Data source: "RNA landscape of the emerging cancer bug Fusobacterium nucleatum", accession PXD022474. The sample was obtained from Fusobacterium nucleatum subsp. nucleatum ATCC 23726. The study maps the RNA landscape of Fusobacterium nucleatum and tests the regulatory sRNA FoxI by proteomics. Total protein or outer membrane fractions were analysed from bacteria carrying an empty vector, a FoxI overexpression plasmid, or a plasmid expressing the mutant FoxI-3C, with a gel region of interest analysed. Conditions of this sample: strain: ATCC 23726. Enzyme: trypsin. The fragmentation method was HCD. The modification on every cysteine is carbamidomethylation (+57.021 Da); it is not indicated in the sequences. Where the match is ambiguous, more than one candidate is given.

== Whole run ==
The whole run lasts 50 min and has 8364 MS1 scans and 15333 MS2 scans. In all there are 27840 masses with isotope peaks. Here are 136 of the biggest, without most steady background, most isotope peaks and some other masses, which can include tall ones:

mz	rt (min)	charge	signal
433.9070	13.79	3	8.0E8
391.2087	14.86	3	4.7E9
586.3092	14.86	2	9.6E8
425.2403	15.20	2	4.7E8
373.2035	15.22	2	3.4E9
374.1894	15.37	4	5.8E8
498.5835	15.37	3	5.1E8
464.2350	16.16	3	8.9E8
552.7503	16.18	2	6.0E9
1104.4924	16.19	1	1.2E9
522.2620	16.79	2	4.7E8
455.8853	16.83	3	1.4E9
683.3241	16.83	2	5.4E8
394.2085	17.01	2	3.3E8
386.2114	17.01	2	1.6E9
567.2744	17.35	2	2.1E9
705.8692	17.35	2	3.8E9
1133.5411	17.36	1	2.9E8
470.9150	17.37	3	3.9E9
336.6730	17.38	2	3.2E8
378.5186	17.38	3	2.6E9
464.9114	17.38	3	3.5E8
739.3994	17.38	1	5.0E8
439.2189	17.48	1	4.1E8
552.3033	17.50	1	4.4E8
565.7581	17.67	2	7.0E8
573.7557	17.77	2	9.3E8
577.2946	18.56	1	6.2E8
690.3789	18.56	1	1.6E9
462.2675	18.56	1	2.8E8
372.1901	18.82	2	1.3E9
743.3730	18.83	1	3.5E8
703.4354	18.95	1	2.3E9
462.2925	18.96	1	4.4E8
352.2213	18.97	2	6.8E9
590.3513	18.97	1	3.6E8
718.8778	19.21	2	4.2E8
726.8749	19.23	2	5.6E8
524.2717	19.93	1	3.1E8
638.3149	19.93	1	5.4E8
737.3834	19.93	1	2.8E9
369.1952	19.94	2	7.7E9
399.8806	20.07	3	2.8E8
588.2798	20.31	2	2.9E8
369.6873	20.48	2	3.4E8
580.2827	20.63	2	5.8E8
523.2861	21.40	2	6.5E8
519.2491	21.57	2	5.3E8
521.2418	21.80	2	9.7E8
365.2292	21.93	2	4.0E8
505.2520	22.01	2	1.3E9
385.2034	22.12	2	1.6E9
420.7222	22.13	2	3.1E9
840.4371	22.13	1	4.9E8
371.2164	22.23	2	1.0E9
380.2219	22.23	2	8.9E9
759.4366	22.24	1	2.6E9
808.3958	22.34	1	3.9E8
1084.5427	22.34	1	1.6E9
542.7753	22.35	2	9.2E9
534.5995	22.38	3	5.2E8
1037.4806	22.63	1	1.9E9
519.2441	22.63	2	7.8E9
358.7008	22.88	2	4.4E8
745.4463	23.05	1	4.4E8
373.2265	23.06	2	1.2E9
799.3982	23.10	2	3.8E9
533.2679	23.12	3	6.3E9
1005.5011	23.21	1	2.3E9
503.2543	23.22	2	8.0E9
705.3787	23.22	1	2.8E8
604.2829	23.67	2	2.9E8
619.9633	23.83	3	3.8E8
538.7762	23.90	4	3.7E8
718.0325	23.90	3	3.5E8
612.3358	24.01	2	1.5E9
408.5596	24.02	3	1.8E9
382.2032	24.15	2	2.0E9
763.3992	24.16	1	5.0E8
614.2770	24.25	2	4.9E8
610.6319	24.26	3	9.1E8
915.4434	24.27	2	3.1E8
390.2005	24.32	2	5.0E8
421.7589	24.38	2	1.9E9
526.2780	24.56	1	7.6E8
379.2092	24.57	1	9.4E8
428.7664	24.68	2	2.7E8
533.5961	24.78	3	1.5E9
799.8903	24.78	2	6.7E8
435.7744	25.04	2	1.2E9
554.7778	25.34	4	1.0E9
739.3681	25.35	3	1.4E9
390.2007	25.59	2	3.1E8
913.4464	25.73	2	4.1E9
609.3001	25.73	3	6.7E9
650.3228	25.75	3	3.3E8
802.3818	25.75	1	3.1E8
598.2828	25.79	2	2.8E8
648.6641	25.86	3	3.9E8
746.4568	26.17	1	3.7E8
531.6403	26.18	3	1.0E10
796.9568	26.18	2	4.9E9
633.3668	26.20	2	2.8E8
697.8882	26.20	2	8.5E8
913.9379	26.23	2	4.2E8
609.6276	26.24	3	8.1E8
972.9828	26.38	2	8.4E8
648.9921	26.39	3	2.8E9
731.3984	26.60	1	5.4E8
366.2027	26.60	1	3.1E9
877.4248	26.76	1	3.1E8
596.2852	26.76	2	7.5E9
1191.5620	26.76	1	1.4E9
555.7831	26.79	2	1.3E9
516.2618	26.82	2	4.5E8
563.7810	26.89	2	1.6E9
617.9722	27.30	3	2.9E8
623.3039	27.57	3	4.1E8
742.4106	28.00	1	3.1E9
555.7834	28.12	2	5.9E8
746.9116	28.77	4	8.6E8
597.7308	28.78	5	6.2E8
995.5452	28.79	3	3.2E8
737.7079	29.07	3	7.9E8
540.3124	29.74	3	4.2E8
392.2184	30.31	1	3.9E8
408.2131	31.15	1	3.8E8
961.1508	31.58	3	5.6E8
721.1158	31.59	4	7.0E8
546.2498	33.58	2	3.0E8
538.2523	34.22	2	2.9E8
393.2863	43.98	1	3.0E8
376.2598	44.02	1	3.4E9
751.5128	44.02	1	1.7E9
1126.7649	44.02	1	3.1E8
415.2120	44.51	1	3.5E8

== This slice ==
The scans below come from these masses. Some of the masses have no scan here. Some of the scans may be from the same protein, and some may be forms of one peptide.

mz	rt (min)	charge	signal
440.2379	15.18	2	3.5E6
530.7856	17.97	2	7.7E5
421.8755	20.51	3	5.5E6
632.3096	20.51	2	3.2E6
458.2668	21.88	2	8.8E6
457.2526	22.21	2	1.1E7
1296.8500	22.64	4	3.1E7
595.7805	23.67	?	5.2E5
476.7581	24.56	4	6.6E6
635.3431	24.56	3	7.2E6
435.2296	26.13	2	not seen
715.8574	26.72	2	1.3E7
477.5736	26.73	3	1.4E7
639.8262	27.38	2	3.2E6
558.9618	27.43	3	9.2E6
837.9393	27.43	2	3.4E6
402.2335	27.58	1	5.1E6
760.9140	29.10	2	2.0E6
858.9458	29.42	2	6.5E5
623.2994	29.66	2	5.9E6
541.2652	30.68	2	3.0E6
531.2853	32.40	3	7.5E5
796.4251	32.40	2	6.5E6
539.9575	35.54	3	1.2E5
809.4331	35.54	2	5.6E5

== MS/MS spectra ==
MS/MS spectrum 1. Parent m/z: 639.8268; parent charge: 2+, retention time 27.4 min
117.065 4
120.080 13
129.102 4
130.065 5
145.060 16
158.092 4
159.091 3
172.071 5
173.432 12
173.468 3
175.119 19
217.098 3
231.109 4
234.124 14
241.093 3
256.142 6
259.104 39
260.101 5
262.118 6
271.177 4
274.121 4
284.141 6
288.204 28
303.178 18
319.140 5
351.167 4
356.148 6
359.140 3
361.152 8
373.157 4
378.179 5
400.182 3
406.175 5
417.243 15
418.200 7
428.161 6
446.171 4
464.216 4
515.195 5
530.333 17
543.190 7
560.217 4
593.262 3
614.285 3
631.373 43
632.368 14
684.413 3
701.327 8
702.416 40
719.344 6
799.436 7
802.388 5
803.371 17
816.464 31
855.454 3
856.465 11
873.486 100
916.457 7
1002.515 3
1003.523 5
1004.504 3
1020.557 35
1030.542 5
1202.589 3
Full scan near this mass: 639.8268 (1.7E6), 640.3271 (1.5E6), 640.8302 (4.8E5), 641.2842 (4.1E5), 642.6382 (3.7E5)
Proposed sequence: SGNFGNATLELR
Reliability: firm, 99%
Fragment ions: 117.065 = a(2); 120.080 = F immonium; 145.060 = b(2); 158.092 = y(1)-NH3; 172.071 = internal GN; 175.119 = y(1); 231.109 = a(3); 234.124 = internal NF-CO; 241.093 = b(3)-H2O; 259.104 = b(3); 262.118 = internal NF; 271.177 = y(2)-NH3; 288.204 = y(2); 319.140 = internal GNF; 378.179 = a(4); 406.175 = b(4); 417.243 = y(3); 446.171 = b(5)-NH3; 530.333 = y(4); 560.217 = b(6)-NH3; 631.373 = y(5); 684.413 = y(6)-H2O; 702.416 = y(6); 799.436 = y(7)-NH3; 816.464 = y(7); 855.454 = y(8)-H2O; 856.465 = y(8)-NH3; 873.486 = y(8); 1003.523 = y(9)-NH3; 1020.557 = y(9)

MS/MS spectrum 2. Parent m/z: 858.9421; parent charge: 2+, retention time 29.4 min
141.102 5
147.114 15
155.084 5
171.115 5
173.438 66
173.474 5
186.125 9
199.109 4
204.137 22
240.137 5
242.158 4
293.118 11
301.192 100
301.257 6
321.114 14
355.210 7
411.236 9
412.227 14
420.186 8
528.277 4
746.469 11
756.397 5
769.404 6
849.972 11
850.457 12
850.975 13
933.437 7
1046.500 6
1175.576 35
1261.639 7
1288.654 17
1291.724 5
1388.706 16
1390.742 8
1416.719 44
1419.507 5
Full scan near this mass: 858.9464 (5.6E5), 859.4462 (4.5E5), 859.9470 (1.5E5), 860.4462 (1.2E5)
Proposed sequence: (ac)-DYVIDREIEIQPGK
Reliability: fair, 80%
Fragment ions: 147.114 = y(1); 155.084 = internal PG; 186.125 = y(2)-H2O; 204.137 = y(2); 293.118 = a(2); 301.192 = y(3); 321.114 = b(2); 412.227 = y(4)-NH3; 420.186 = b(3); 850.457 = precursor-NH3^2; 933.437 = b(7); 1175.576 = b(9); 1288.654 = b(10); 1416.719 = b(11)

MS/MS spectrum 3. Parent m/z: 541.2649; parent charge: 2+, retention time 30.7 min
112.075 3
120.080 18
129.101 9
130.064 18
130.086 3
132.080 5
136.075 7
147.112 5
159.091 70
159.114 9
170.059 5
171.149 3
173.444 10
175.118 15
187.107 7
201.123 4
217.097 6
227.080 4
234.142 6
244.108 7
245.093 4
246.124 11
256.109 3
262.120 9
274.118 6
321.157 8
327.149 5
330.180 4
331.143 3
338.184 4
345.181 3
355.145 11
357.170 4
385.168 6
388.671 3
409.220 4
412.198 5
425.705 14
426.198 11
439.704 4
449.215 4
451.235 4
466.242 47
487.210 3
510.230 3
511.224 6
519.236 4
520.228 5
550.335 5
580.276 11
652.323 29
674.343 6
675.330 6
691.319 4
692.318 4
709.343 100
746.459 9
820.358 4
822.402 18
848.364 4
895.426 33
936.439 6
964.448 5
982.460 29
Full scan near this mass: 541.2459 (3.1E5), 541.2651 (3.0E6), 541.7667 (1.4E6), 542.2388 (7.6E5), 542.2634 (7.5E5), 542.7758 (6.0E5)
Proposed sequence: VSWGWGAYR
Reliability: firm, 99%
Fragment ions: 136.075 = Y immonium; 159.091 = W immonium; 159.114 = a(2); 175.118 = y(1); 187.107 = b(2); 244.108 = internal WG; 246.124 = internal SW-CO; 256.109 = internal SW-H2O; 274.118 = internal SW; 321.157 = y(2)-NH3; 331.143 = internal SWG; 338.184 = y(2); 409.220 = y(3); 412.198 = b(4)-H2O; 439.704 = y(7)-NH3^2; 449.215 = y(4)-NH3; 466.242 = y(4); 487.210 = internal WGWG; 652.323 = y(5); 692.318 = y(6)-NH3; 709.343 = y(6); 895.426 = y(7); 964.448 = y(8)-H2O; 982.460 = y(8)
Apparently also in the isolation window: FNLEEFER, charge 2, m/z 542.26; its peaks: 262.120 = b(2); 451.235 = y(3); 580.276 = y(4); 822.402 = y(6); 936.439 = y(7)

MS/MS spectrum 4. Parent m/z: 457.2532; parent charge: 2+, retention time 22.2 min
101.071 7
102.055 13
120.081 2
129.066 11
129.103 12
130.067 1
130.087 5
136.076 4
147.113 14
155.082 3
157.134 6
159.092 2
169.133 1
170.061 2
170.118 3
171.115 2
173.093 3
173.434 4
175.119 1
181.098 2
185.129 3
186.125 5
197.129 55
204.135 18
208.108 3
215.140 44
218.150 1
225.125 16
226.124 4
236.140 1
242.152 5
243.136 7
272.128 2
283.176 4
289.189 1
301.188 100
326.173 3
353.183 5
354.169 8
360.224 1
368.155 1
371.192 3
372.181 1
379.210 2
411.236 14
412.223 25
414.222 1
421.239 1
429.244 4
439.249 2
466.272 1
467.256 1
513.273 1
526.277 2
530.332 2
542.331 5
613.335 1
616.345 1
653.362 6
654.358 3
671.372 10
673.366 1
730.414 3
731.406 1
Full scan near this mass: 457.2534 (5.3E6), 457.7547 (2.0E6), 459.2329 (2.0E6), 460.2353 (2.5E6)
Proposed sequence: EIEIQPGK
Reliability: firm, 99%
Fragment ions: 101.071 = Q immonium; 102.055 = a(1); 129.103 = y(1)-H2O; 130.087 = y(1)-NH3; 147.113 = y(1); 155.082 = internal PG; 186.125 = y(2)-H2O; 204.135 = y(2); 215.140 = a(2); 225.125 = b(2)-H2O; 242.152 = internal IQ; 243.136 = b(2); 283.176 = y(3)-H2O; 301.188 = y(3); 353.183 = internal EIQ-H2O; 354.169 = b(3)-H2O; 371.192 = internal EIQ; 372.181 = b(3); 411.236 = y(4)-H2O; 412.223 = y(4)-NH3; 429.244 = y(4); 467.256 = b(4)-H2O; 542.331 = y(5); 653.362 = y(6)-H2O; 654.358 = y(6)-NH3; 671.372 = y(6)

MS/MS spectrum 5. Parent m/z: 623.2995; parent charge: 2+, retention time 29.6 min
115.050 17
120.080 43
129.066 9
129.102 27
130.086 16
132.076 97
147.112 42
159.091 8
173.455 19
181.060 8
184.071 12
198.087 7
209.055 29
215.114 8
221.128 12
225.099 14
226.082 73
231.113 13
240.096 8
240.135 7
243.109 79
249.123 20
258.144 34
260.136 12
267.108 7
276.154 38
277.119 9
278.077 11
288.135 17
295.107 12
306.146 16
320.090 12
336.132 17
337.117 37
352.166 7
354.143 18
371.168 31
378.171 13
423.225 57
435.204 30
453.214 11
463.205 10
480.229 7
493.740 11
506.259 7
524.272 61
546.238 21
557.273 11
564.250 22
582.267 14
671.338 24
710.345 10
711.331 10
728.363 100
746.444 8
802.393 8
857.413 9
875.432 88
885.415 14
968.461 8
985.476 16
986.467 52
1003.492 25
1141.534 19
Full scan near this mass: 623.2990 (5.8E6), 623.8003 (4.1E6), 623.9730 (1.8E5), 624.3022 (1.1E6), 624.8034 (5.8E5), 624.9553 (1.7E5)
Proposed sequence: NQQFGFTFEK
Reliability: firm, 99%
Fragment ions: 120.080 = F immonium; 129.102 = y(1)-H2O; 130.086 = y(1)-NH3; 147.112 = y(1); 215.114 = a(2); 221.128 = internal FT-CO; 225.099 = b(2)-H2O; 226.082 = b(2)-NH3; 231.113 = internal FT-H2O; 243.109 = b(2); 249.123 = internal FT; 258.144 = y(2)-H2O; 276.154 = y(2); 277.119 = internal FE; 288.135 = internal GFT-H2O; 306.146 = internal GFT; 352.166 = internal FGF; 354.143 = b(3)-NH3; 371.168 = b(3); 423.225 = y(3); 453.214 = internal FGFT; 493.740 = y(8)-NH3^2; 506.259 = y(4)-H2O; 524.272 = y(4); 557.273 = y(9)-H2O^2; 671.338 = y(5); 710.345 = y(6)-H2O; 711.331 = y(6)-NH3; 728.363 = y(6); 857.413 = y(7)-H2O; 875.432 = y(7); 985.476 = y(8)-H2O; 986.467 = y(8)-NH3; 1003.492 = y(8)

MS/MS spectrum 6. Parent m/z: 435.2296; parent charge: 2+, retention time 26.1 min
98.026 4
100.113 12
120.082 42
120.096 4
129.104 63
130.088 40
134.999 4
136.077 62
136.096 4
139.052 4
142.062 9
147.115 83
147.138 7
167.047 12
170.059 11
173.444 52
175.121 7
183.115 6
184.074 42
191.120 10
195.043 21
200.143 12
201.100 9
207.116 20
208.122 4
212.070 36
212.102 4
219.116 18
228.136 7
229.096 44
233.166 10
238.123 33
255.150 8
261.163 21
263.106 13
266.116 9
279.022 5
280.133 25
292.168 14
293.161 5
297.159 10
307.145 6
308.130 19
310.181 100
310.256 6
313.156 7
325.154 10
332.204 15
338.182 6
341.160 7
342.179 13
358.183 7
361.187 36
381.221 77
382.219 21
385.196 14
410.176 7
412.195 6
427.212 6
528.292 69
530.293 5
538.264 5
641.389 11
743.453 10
Proposed sequence: NNIFAYK
Reliability: fair, 75%
Fragment ions: 120.082 = F immonium; 129.104 = y(1)-H2O; 130.088 = y(1)-NH3; 136.077 = Y immonium; 147.115 = y(1); 191.120 = internal FA-CO; 200.143 = internal NI-CO; 201.100 = a(2); 212.070 = b(2)-NH3; 219.116 = internal FA; 228.136 = internal NI; 229.096 = b(2); 233.166 = internal IF-CO; 261.163 = internal IF; 292.168 = y(2)-H2O; 310.181 = y(2); 325.154 = b(3)-NH3; 332.204 = internal IFA; 342.179 = b(3); 381.221 = y(3); 528.292 = y(4)

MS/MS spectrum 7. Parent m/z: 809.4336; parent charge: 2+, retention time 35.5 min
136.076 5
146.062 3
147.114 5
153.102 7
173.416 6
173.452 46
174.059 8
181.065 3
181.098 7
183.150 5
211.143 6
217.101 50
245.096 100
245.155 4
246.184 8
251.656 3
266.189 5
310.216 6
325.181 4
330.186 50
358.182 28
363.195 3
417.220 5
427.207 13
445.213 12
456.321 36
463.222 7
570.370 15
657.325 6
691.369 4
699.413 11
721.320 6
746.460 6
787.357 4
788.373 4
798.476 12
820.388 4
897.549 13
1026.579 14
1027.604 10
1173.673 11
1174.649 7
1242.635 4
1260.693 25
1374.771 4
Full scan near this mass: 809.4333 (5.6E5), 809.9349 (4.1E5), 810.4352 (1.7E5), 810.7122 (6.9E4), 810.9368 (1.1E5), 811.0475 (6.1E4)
Proposed sequence: (+26)-M(ox)ALSFEVVENPIVK
Reliability: good, 90%
Fragment ions: 146.062 = a(1); 147.114 = y(1); 174.059 = b(1); 181.098 = b(2)-CH4SO; 217.101 = a(2); 245.096 = b(2); 246.184 = y(2); 310.216 = internal PIV; 330.186 = a(3); 358.182 = b(3); 417.220 = a(4); 427.207 = b(4)-H2O; 445.213 = b(4); 456.321 = y(4); 463.222 = internal SFEV; 570.370 = y(5); 657.325 = b(6)-CH4SO; 699.413 = y(6); 721.320 = b(6); 798.476 = y(7); 820.388 = b(7); 897.549 = y(8); 1026.579 = y(9); 1173.673 = y(10); 1260.693 = y(11)

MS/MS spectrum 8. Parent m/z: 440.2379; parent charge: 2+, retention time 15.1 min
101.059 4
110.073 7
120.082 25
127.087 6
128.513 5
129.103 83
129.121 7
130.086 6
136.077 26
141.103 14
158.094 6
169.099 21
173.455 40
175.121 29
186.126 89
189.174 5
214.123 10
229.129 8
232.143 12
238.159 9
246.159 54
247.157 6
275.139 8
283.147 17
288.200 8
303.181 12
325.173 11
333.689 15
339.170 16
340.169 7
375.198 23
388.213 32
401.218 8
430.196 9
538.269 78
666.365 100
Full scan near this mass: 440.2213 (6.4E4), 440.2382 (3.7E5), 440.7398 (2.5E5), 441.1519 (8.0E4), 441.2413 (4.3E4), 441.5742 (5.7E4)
Proposed sequence: NVKYEAR
Reliability: firm, 99%
Fragment ions: 136.077 = Y immonium; 158.094 = y(1)-NH3; 175.121 = y(1); 186.126 = a(2); 214.123 = b(2); 229.129 = y(2)-NH3; 246.159 = y(2); 325.173 = y(5)-NH3^2; 333.689 = y(5)^2; 538.269 = y(4); 666.365 = y(5)

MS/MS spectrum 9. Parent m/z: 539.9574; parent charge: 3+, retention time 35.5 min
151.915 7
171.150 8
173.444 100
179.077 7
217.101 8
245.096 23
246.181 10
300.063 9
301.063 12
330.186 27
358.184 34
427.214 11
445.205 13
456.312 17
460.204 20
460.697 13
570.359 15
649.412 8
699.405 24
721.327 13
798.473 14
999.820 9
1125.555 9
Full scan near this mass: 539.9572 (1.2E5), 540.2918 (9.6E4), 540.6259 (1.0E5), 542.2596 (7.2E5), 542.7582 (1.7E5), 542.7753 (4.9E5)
Same neutral mass as scan 7, in a different charge state and at about the same time. Recurring here: scan 7's b(3), b(4), b(6), y(2), y(4), y(5), y(6) and y(7).
Proposed sequence: (+26)-M(ox)ALSFEVVENPIVK
Reliability: good, 90%
Fragment ions: 217.101 = a(2); 245.096 = b(2); 246.181 = y(2); 330.186 = a(3); 358.184 = b(3); 445.205 = b(4); 456.312 = y(4); 570.359 = y(5); 699.405 = y(6); 721.327 = b(6); 798.473 = y(7)

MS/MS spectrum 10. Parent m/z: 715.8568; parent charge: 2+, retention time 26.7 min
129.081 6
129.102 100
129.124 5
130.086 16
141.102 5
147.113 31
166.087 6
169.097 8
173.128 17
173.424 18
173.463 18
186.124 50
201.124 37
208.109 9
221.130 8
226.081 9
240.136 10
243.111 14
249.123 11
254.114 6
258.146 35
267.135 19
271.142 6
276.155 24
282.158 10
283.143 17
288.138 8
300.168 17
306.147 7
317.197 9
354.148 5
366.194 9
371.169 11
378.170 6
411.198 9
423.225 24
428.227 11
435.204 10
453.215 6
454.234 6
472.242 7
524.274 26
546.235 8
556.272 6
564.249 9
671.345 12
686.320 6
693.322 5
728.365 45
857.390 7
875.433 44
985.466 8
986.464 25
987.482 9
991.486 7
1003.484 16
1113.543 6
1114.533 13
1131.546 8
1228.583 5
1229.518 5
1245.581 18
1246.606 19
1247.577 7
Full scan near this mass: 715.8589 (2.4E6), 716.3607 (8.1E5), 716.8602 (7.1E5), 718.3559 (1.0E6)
Compared with scan 5, this peptide measures about 185.11 Da heavier. Recurring here: scan 5's y(1), y(2), y(3), y(4), y(5), y(6), y(7) and y(8). Moved by the same mass: scan 5's b(2) to 428.227 (b(4) here).
Proposed sequence: GKNQQFGFTFEK
Reliability: firm, 99%
Fragment ions: 129.102 = y(1)-H2O; 130.086 = y(1)-NH3; 147.113 = y(1); 169.097 = b(2)-NH3; 186.124 = b(2); 221.130 = internal FT-CO; 243.111 = internal NQ; 249.123 = internal FT; 258.146 = y(2)-H2O; 276.155 = y(2); 282.158 = b(3)-H2O; 283.143 = b(3)-NH3; 300.168 = b(3); 306.147 = internal GFT; 371.169 = internal NQQ; 411.198 = b(4)-NH3; 423.225 = y(3); 428.227 = b(4); 453.215 = internal FGFT; 454.234 = b(8)^2; 524.274 = y(4); 671.345 = y(5); 686.320 = b(6)-NH3; 728.365 = y(6); 875.433 = y(7); 985.466 = y(8)-H2O; 986.464 = y(8)-NH3; 1003.484 = y(8); 1113.543 = y(9)-H2O; 1114.533 = y(9)-NH3; 1131.546 = y(9); 1228.583 = y(10)-NH3; 1245.581 = y(10)

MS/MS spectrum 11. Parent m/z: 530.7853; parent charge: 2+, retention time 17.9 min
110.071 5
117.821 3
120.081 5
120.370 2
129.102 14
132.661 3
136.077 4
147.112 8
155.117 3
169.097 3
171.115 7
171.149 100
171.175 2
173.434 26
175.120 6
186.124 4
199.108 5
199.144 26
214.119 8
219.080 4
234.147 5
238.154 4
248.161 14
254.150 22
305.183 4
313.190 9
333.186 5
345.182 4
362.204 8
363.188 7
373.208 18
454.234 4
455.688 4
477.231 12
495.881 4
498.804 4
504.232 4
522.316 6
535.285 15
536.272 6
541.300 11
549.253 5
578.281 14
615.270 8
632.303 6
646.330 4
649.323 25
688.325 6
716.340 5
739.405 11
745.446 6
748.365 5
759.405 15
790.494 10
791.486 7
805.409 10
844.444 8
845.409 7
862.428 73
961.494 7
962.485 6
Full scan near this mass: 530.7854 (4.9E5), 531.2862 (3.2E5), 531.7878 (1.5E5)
Proposed sequence: VVGGVATN(deam)NTK
Reliability: tentative, 50%
Other possibilities: VVGGVATNN(deam)TK (tentative, 45%)
Fragment ions (first sequence): 129.102 = y(1)-H2O; 147.112 = y(1); 171.149 = a(2); 199.144 = b(2); 214.119 = internal VGG; 238.154 = b(3)-H2O; 248.161 = y(2); 313.190 = b(4); 345.182 = y(3)-NH3; 362.204 = y(3); 477.231 = y(4); 578.281 = y(5); 649.323 = y(6); 805.409 = y(8); 845.409 = y(9)-NH3; 862.428 = y(9); 961.494 = y(10)

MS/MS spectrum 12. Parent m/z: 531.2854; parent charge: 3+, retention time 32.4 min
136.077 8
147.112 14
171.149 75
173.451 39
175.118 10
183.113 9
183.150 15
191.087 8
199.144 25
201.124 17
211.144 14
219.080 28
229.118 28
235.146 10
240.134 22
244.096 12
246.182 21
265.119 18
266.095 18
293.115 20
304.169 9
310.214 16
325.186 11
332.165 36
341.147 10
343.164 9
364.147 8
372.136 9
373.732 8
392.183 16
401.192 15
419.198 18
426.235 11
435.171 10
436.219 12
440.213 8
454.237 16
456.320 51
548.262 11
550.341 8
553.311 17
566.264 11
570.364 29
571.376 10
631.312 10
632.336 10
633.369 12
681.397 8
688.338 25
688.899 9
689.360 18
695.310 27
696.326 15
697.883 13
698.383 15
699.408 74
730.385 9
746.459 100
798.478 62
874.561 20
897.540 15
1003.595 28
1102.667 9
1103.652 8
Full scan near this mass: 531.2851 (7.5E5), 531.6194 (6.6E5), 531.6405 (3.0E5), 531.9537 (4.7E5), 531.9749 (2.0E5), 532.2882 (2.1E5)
Relative to scan 9, the neutral mass is about 26.02 Da lighter. The peaks in common include scan 9's y(2), y(4), y(5), y(6) and y(7). Shifted by that mass: scan 9's b(2) to 219.080, b(3) to 332.165, b(4) to 419.198, b(6) to 695.310.
Proposed sequence: M(ox)ALSFEVVENPIVK
Reliability: firm, 99%
Fragment ions: 147.112 = y(1); 191.087 = a(2); 219.080 = b(2); 246.182 = y(2); 304.169 = a(3); 310.214 = internal PIV; 325.186 = internal NPI; 332.165 = b(3); 341.147 = internal ENP; 343.164 = internal VEN; 401.192 = b(4)-H2O; 419.198 = b(4); 440.213 = internal VENP; 456.320 = y(4); 548.262 = b(5)-H2O; 566.264 = b(5); 570.364 = y(5); 631.312 = b(6)-CH4SO; 681.397 = y(6)-H2O; 695.310 = b(6); 699.408 = y(6); 730.385 = b(7)-CH4SO; 798.478 = y(7); 897.540 = y(8)
Apparently also in the isolation window: VVEYVEKPVIVYR, charge 3, m/z 531.64; its peaks: 175.118 = y(1); 199.144 = b(2); 550.341 = y(4); 746.459 = y(6); 1003.595 = y(8); 1102.667 = y(9)

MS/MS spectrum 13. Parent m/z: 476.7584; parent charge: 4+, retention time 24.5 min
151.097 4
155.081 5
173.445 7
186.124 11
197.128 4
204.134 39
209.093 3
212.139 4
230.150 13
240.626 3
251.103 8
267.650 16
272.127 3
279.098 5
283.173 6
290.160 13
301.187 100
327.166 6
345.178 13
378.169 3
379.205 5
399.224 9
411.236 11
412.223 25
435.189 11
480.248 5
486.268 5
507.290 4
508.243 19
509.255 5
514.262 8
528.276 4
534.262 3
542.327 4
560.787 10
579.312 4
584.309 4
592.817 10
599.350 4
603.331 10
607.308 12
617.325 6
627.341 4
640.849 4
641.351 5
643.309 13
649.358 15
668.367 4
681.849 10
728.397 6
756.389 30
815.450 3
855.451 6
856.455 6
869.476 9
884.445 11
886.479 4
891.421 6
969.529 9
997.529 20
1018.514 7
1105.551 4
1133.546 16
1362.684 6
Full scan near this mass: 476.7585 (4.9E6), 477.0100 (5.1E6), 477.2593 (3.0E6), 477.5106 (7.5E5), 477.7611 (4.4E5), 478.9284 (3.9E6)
Relative to scan 4, the neutral mass is about 990.51 Da heavier. Recurring here: that scan's y(2), y(3) and y(5). Shifted by that mass: that scan's b(3) to 1362.684 (b(11) here).
Proposed sequence: TKDYVIDREIEIQPGK
Reliability: firm, 99%
Fragment ions: 151.097 = y(3)^2; 155.081 = internal PG; 186.124 = y(2)-H2O; 204.134 = y(2); 212.139 = b(2)-H2O; 230.150 = b(2); 251.103 = internal DY-CO; 279.098 = internal DY; 301.187 = y(3); 327.166 = b(3)-H2O; 345.178 = b(3); 378.169 = internal DYV; 411.236 = y(4)-H2O; 412.223 = y(4)-NH3; 480.248 = a(4); 508.243 = b(4); 514.262 = internal IDRE; 528.276 = internal REIE; 542.327 = y(5); 560.787 = b(9)^2; 579.312 = a(5); 584.309 = y(10)-NH3^2; 592.817 = y(10)^2; 607.308 = b(5); 617.325 = b(10)^2; 640.849 = y(11)-NH3^2; 641.351 = y(11)-NH3^2+i; 649.358 = y(11)^2; 681.849 = b(11)^2; 1362.684 = b(11)

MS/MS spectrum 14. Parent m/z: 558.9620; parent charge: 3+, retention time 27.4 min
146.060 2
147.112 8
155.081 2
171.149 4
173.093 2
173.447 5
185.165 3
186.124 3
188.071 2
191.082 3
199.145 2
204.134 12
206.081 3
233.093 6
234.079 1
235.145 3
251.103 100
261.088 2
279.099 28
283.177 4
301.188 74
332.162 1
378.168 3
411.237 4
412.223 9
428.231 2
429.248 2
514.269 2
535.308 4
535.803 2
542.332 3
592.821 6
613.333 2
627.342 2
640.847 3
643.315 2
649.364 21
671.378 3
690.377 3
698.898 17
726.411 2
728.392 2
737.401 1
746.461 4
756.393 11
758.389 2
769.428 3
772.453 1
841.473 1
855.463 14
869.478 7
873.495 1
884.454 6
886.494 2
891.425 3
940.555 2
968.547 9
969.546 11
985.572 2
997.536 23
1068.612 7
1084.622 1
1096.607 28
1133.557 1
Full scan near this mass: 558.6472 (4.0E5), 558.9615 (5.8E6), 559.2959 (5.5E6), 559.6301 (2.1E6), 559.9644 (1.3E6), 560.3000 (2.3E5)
Against scan 13, the neutral mass is about 229.14 Da lighter. The peaks in common include that scan's y(2), y(3), y(5), y(10)^2 and y(11)^2. Moved by the same mass: that scan's b(4) to 279.099 (b(2) here), b(5) to 378.168 (b(3) here), b(11) to 1133.557 (b(9) here).
Proposed sequence: DYVIDREIEIQPGK
Reliability: firm, 99%
Fragment ions: 147.112 = y(1); 155.081 = internal PG; 186.124 = y(2)-H2O; 204.134 = y(2); 251.103 = a(2); 261.088 = b(2)-H2O; 279.099 = b(2); 283.177 = y(3)-H2O; 301.188 = y(3); 378.168 = b(3); 411.237 = y(4)-H2O; 412.223 = y(4)-NH3; 429.248 = y(4); 514.269 = internal IDRE; 535.308 = y(9)^2; 542.332 = y(5); 592.821 = y(10)^2; 640.847 = y(11)-NH3^2; 649.364 = y(11)^2; 671.378 = y(6); 690.377 = y(12)-NH3^2; 698.898 = y(12)^2; 891.425 = b(7); 1133.557 = b(9)

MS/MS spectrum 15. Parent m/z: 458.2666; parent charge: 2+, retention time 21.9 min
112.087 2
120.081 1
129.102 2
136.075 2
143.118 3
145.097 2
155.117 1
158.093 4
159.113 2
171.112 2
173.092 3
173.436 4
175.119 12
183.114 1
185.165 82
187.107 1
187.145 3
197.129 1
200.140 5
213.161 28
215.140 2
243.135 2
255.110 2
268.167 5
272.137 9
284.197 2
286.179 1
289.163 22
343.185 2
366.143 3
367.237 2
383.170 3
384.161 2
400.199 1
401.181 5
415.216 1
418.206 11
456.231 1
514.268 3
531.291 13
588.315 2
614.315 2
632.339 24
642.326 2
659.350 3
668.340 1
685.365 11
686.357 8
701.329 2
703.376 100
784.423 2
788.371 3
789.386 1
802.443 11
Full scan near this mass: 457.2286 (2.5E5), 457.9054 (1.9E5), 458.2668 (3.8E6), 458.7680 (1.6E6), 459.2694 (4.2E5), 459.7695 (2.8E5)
Proposed sequence: LVATIENR
Reliability: firm, 99%
Fragment ions: 112.087 = R-NH3 immonium; 143.118 = internal VA-CO; 145.097 = internal AT-CO; 158.093 = y(1)-NH3; 171.112 = internal VA; 173.092 = internal AT; 175.119 = y(1); 185.165 = a(2); 187.145 = internal TI-CO; 197.129 = internal TI-H2O; 213.161 = b(2); 215.140 = internal TI; 243.135 = internal IE; 268.167 = internal ATI-H2O; 272.137 = y(2)-NH3; 284.197 = b(3); 286.179 = internal ATI; 289.163 = y(2); 343.185 = y(6)-H2O^2; 367.237 = b(4)-H2O; 400.199 = y(3)-H2O; 401.181 = y(3)-NH3; 418.206 = y(3); 514.268 = y(4)-NH3; 531.291 = y(4); 632.339 = y(5); 685.365 = y(6)-H2O; 703.376 = y(6); 802.443 = y(7)

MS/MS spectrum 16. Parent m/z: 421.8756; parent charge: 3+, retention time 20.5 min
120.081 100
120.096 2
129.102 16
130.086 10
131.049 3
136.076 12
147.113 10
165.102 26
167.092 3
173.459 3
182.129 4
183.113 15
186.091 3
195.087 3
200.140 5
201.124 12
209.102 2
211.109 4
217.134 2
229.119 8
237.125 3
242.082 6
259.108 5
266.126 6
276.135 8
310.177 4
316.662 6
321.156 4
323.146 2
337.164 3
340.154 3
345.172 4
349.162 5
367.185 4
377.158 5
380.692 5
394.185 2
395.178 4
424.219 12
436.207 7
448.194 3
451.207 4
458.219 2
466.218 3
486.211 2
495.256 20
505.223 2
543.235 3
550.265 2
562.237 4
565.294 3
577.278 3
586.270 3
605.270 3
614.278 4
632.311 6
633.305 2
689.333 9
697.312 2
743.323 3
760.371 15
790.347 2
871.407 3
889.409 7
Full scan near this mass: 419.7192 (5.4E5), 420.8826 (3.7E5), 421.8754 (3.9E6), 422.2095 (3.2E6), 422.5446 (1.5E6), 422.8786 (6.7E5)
Proposed sequence: FQVEAGHAGGYK
Reliability: firm, 99%
Fragment ions: 120.081 = F immonium; 129.102 = y(1)-H2O; 130.086 = y(1)-NH3; 136.076 = Y immonium; 147.113 = y(1); 167.092 = internal GH-CO; 195.087 = internal GH; 201.124 = internal VE-CO; 209.102 = internal HA; 211.109 = internal VE-H2O; 229.119 = internal VE; 259.108 = b(2)-NH3; 266.126 = internal AGH; 276.135 = b(2); 310.177 = y(2); 316.662 = y(6)^2; 323.146 = internal GHAG; 337.164 = internal AGHA; 345.172 = y(7)^2; 380.692 = y(8)^2; 424.219 = y(4); 436.207 = y(9)-H2O^2; 495.256 = y(5); 550.265 = y(11)-NH3^2; 632.311 = b(6); 689.333 = y(7); 760.371 = y(8); 871.407 = y(9)-H2O; 889.409 = y(9)

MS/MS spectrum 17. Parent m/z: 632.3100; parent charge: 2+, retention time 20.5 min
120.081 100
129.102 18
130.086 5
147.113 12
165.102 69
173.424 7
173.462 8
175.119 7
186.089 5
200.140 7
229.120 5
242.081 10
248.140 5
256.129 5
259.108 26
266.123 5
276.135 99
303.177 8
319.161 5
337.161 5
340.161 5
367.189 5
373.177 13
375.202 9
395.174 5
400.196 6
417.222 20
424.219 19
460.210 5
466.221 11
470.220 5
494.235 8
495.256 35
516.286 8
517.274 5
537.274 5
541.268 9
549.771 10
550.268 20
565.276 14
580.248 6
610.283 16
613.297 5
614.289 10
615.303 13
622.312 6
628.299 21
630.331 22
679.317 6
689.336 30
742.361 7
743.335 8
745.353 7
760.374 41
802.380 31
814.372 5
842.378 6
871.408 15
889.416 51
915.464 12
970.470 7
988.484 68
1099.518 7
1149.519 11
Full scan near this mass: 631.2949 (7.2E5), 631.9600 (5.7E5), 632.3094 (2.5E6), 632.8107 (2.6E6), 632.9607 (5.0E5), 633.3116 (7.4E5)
The same neutral mass as scan 16, in a different charge state and at about the same time. Recurring here: scan 16's b(2), y(1), y(4), y(5), y(7), y(8) and y(9).
Proposed sequence: FQVEAGHAGGYK
Reliability: firm, 99%
Fragment ions: 120.081 = F immonium; 129.102 = y(1)-H2O; 130.086 = y(1)-NH3; 147.113 = y(1); 186.089 = internal AGG; 229.120 = internal VE; 248.140 = a(2); 259.108 = b(2)-NH3; 266.123 = internal AGH; 276.135 = b(2); 337.161 = internal AGHA; 375.202 = b(3); 424.219 = y(4); 495.256 = y(5); 549.771 = y(11)-H2O^2; 614.289 = b(6)-H2O; 689.336 = y(7); 760.374 = y(8); 871.408 = y(9)-H2O; 889.416 = y(9); 970.470 = y(10)-H2O; 988.484 = y(10); 1099.518 = y(11)-NH3

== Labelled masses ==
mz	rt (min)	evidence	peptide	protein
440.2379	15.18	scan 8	NVKYEAR	Outer membrane protein, OMP85 family (D5REY3)
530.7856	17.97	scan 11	VVGGVATN(deam)NTK (site uncertain)	Outer membrane protein, OMP85 family (D5REY3)
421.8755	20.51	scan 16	FQVEAGHAGGYK	Outer membrane protein, OMP85 family (D5REY3)
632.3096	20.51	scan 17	FQVEAGHAGGYK	Outer membrane protein, OMP85 family (D5REY3)
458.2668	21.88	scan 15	LVATIENR	Outer membrane protein, OMP85 family (D5REY3)
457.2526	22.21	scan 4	EIEIQPGK	Outer membrane protein, OMP85 family (D5REY3)
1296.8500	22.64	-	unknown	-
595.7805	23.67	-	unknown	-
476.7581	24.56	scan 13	TKDYVIDREIEIQPGK	Outer membrane protein, OMP85 family (D5REY3)
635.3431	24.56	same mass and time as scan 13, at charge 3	TKDYVIDREIEIQPGK	Outer membrane protein, OMP85 family (D5REY3)
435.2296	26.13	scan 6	NNIFAYK (uncertain)	Outer membrane protein, OMP85 family (D5REY3), if the peptide is right
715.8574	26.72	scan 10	GKNQQFGFTFEK	Outer membrane protein, OMP85 family (D5REY3)
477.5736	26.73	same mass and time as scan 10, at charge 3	GKNQQFGFTFEK	Outer membrane protein, OMP85 family (D5REY3)
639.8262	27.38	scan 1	SGNFGNATLELR	Outer membrane protein, OMP85 family (D5REY3)
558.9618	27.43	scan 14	DYVIDREIEIQPGK	Outer membrane protein, OMP85 family (D5REY3)
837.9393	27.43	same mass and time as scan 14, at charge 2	DYVIDREIEIQPGK	Outer membrane protein, OMP85 family (D5REY3)
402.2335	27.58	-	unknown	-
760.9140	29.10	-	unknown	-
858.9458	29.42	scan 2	(ac)-DYVIDREIEIQPGK (uncertain)	Outer membrane protein, OMP85 family (D5REY3), if the peptide is right
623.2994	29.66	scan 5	NQQFGFTFEK	Outer membrane protein, OMP85 family (D5REY3)
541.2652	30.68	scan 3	VSWGWGAYR	Outer membrane protein, OMP85 family (D5REY3)
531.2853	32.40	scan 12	M(ox)ALSFEVVENPIVK	Outer membrane protein, OMP85 family (D5REY3)
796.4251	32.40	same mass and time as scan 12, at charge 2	M(ox)ALSFEVVENPIVK	Outer membrane protein, OMP85 family (D5REY3)
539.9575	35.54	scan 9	(+26)-M(ox)ALSFEVVENPIVK	Outer membrane protein, OMP85 family (D5REY3)
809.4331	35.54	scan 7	(+26)-M(ox)ALSFEVVENPIVK	Outer membrane protein, OMP85 family (D5REY3)

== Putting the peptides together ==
- Scans 1, 3, 4, 5, 7, 8, 9, 10, 11, 12, 13, 14, 15, 16 and 17: 12 peptides of Outer membrane protein, OMP85 family (HMPREF0397_1768, D5REY3). These scans cover residues 186-199, 298-313, 335-341, 389-400, 423-431, 536-559, 575-585 and 612-619 of its 702 residues. Scans 2 and 6 may belong here too.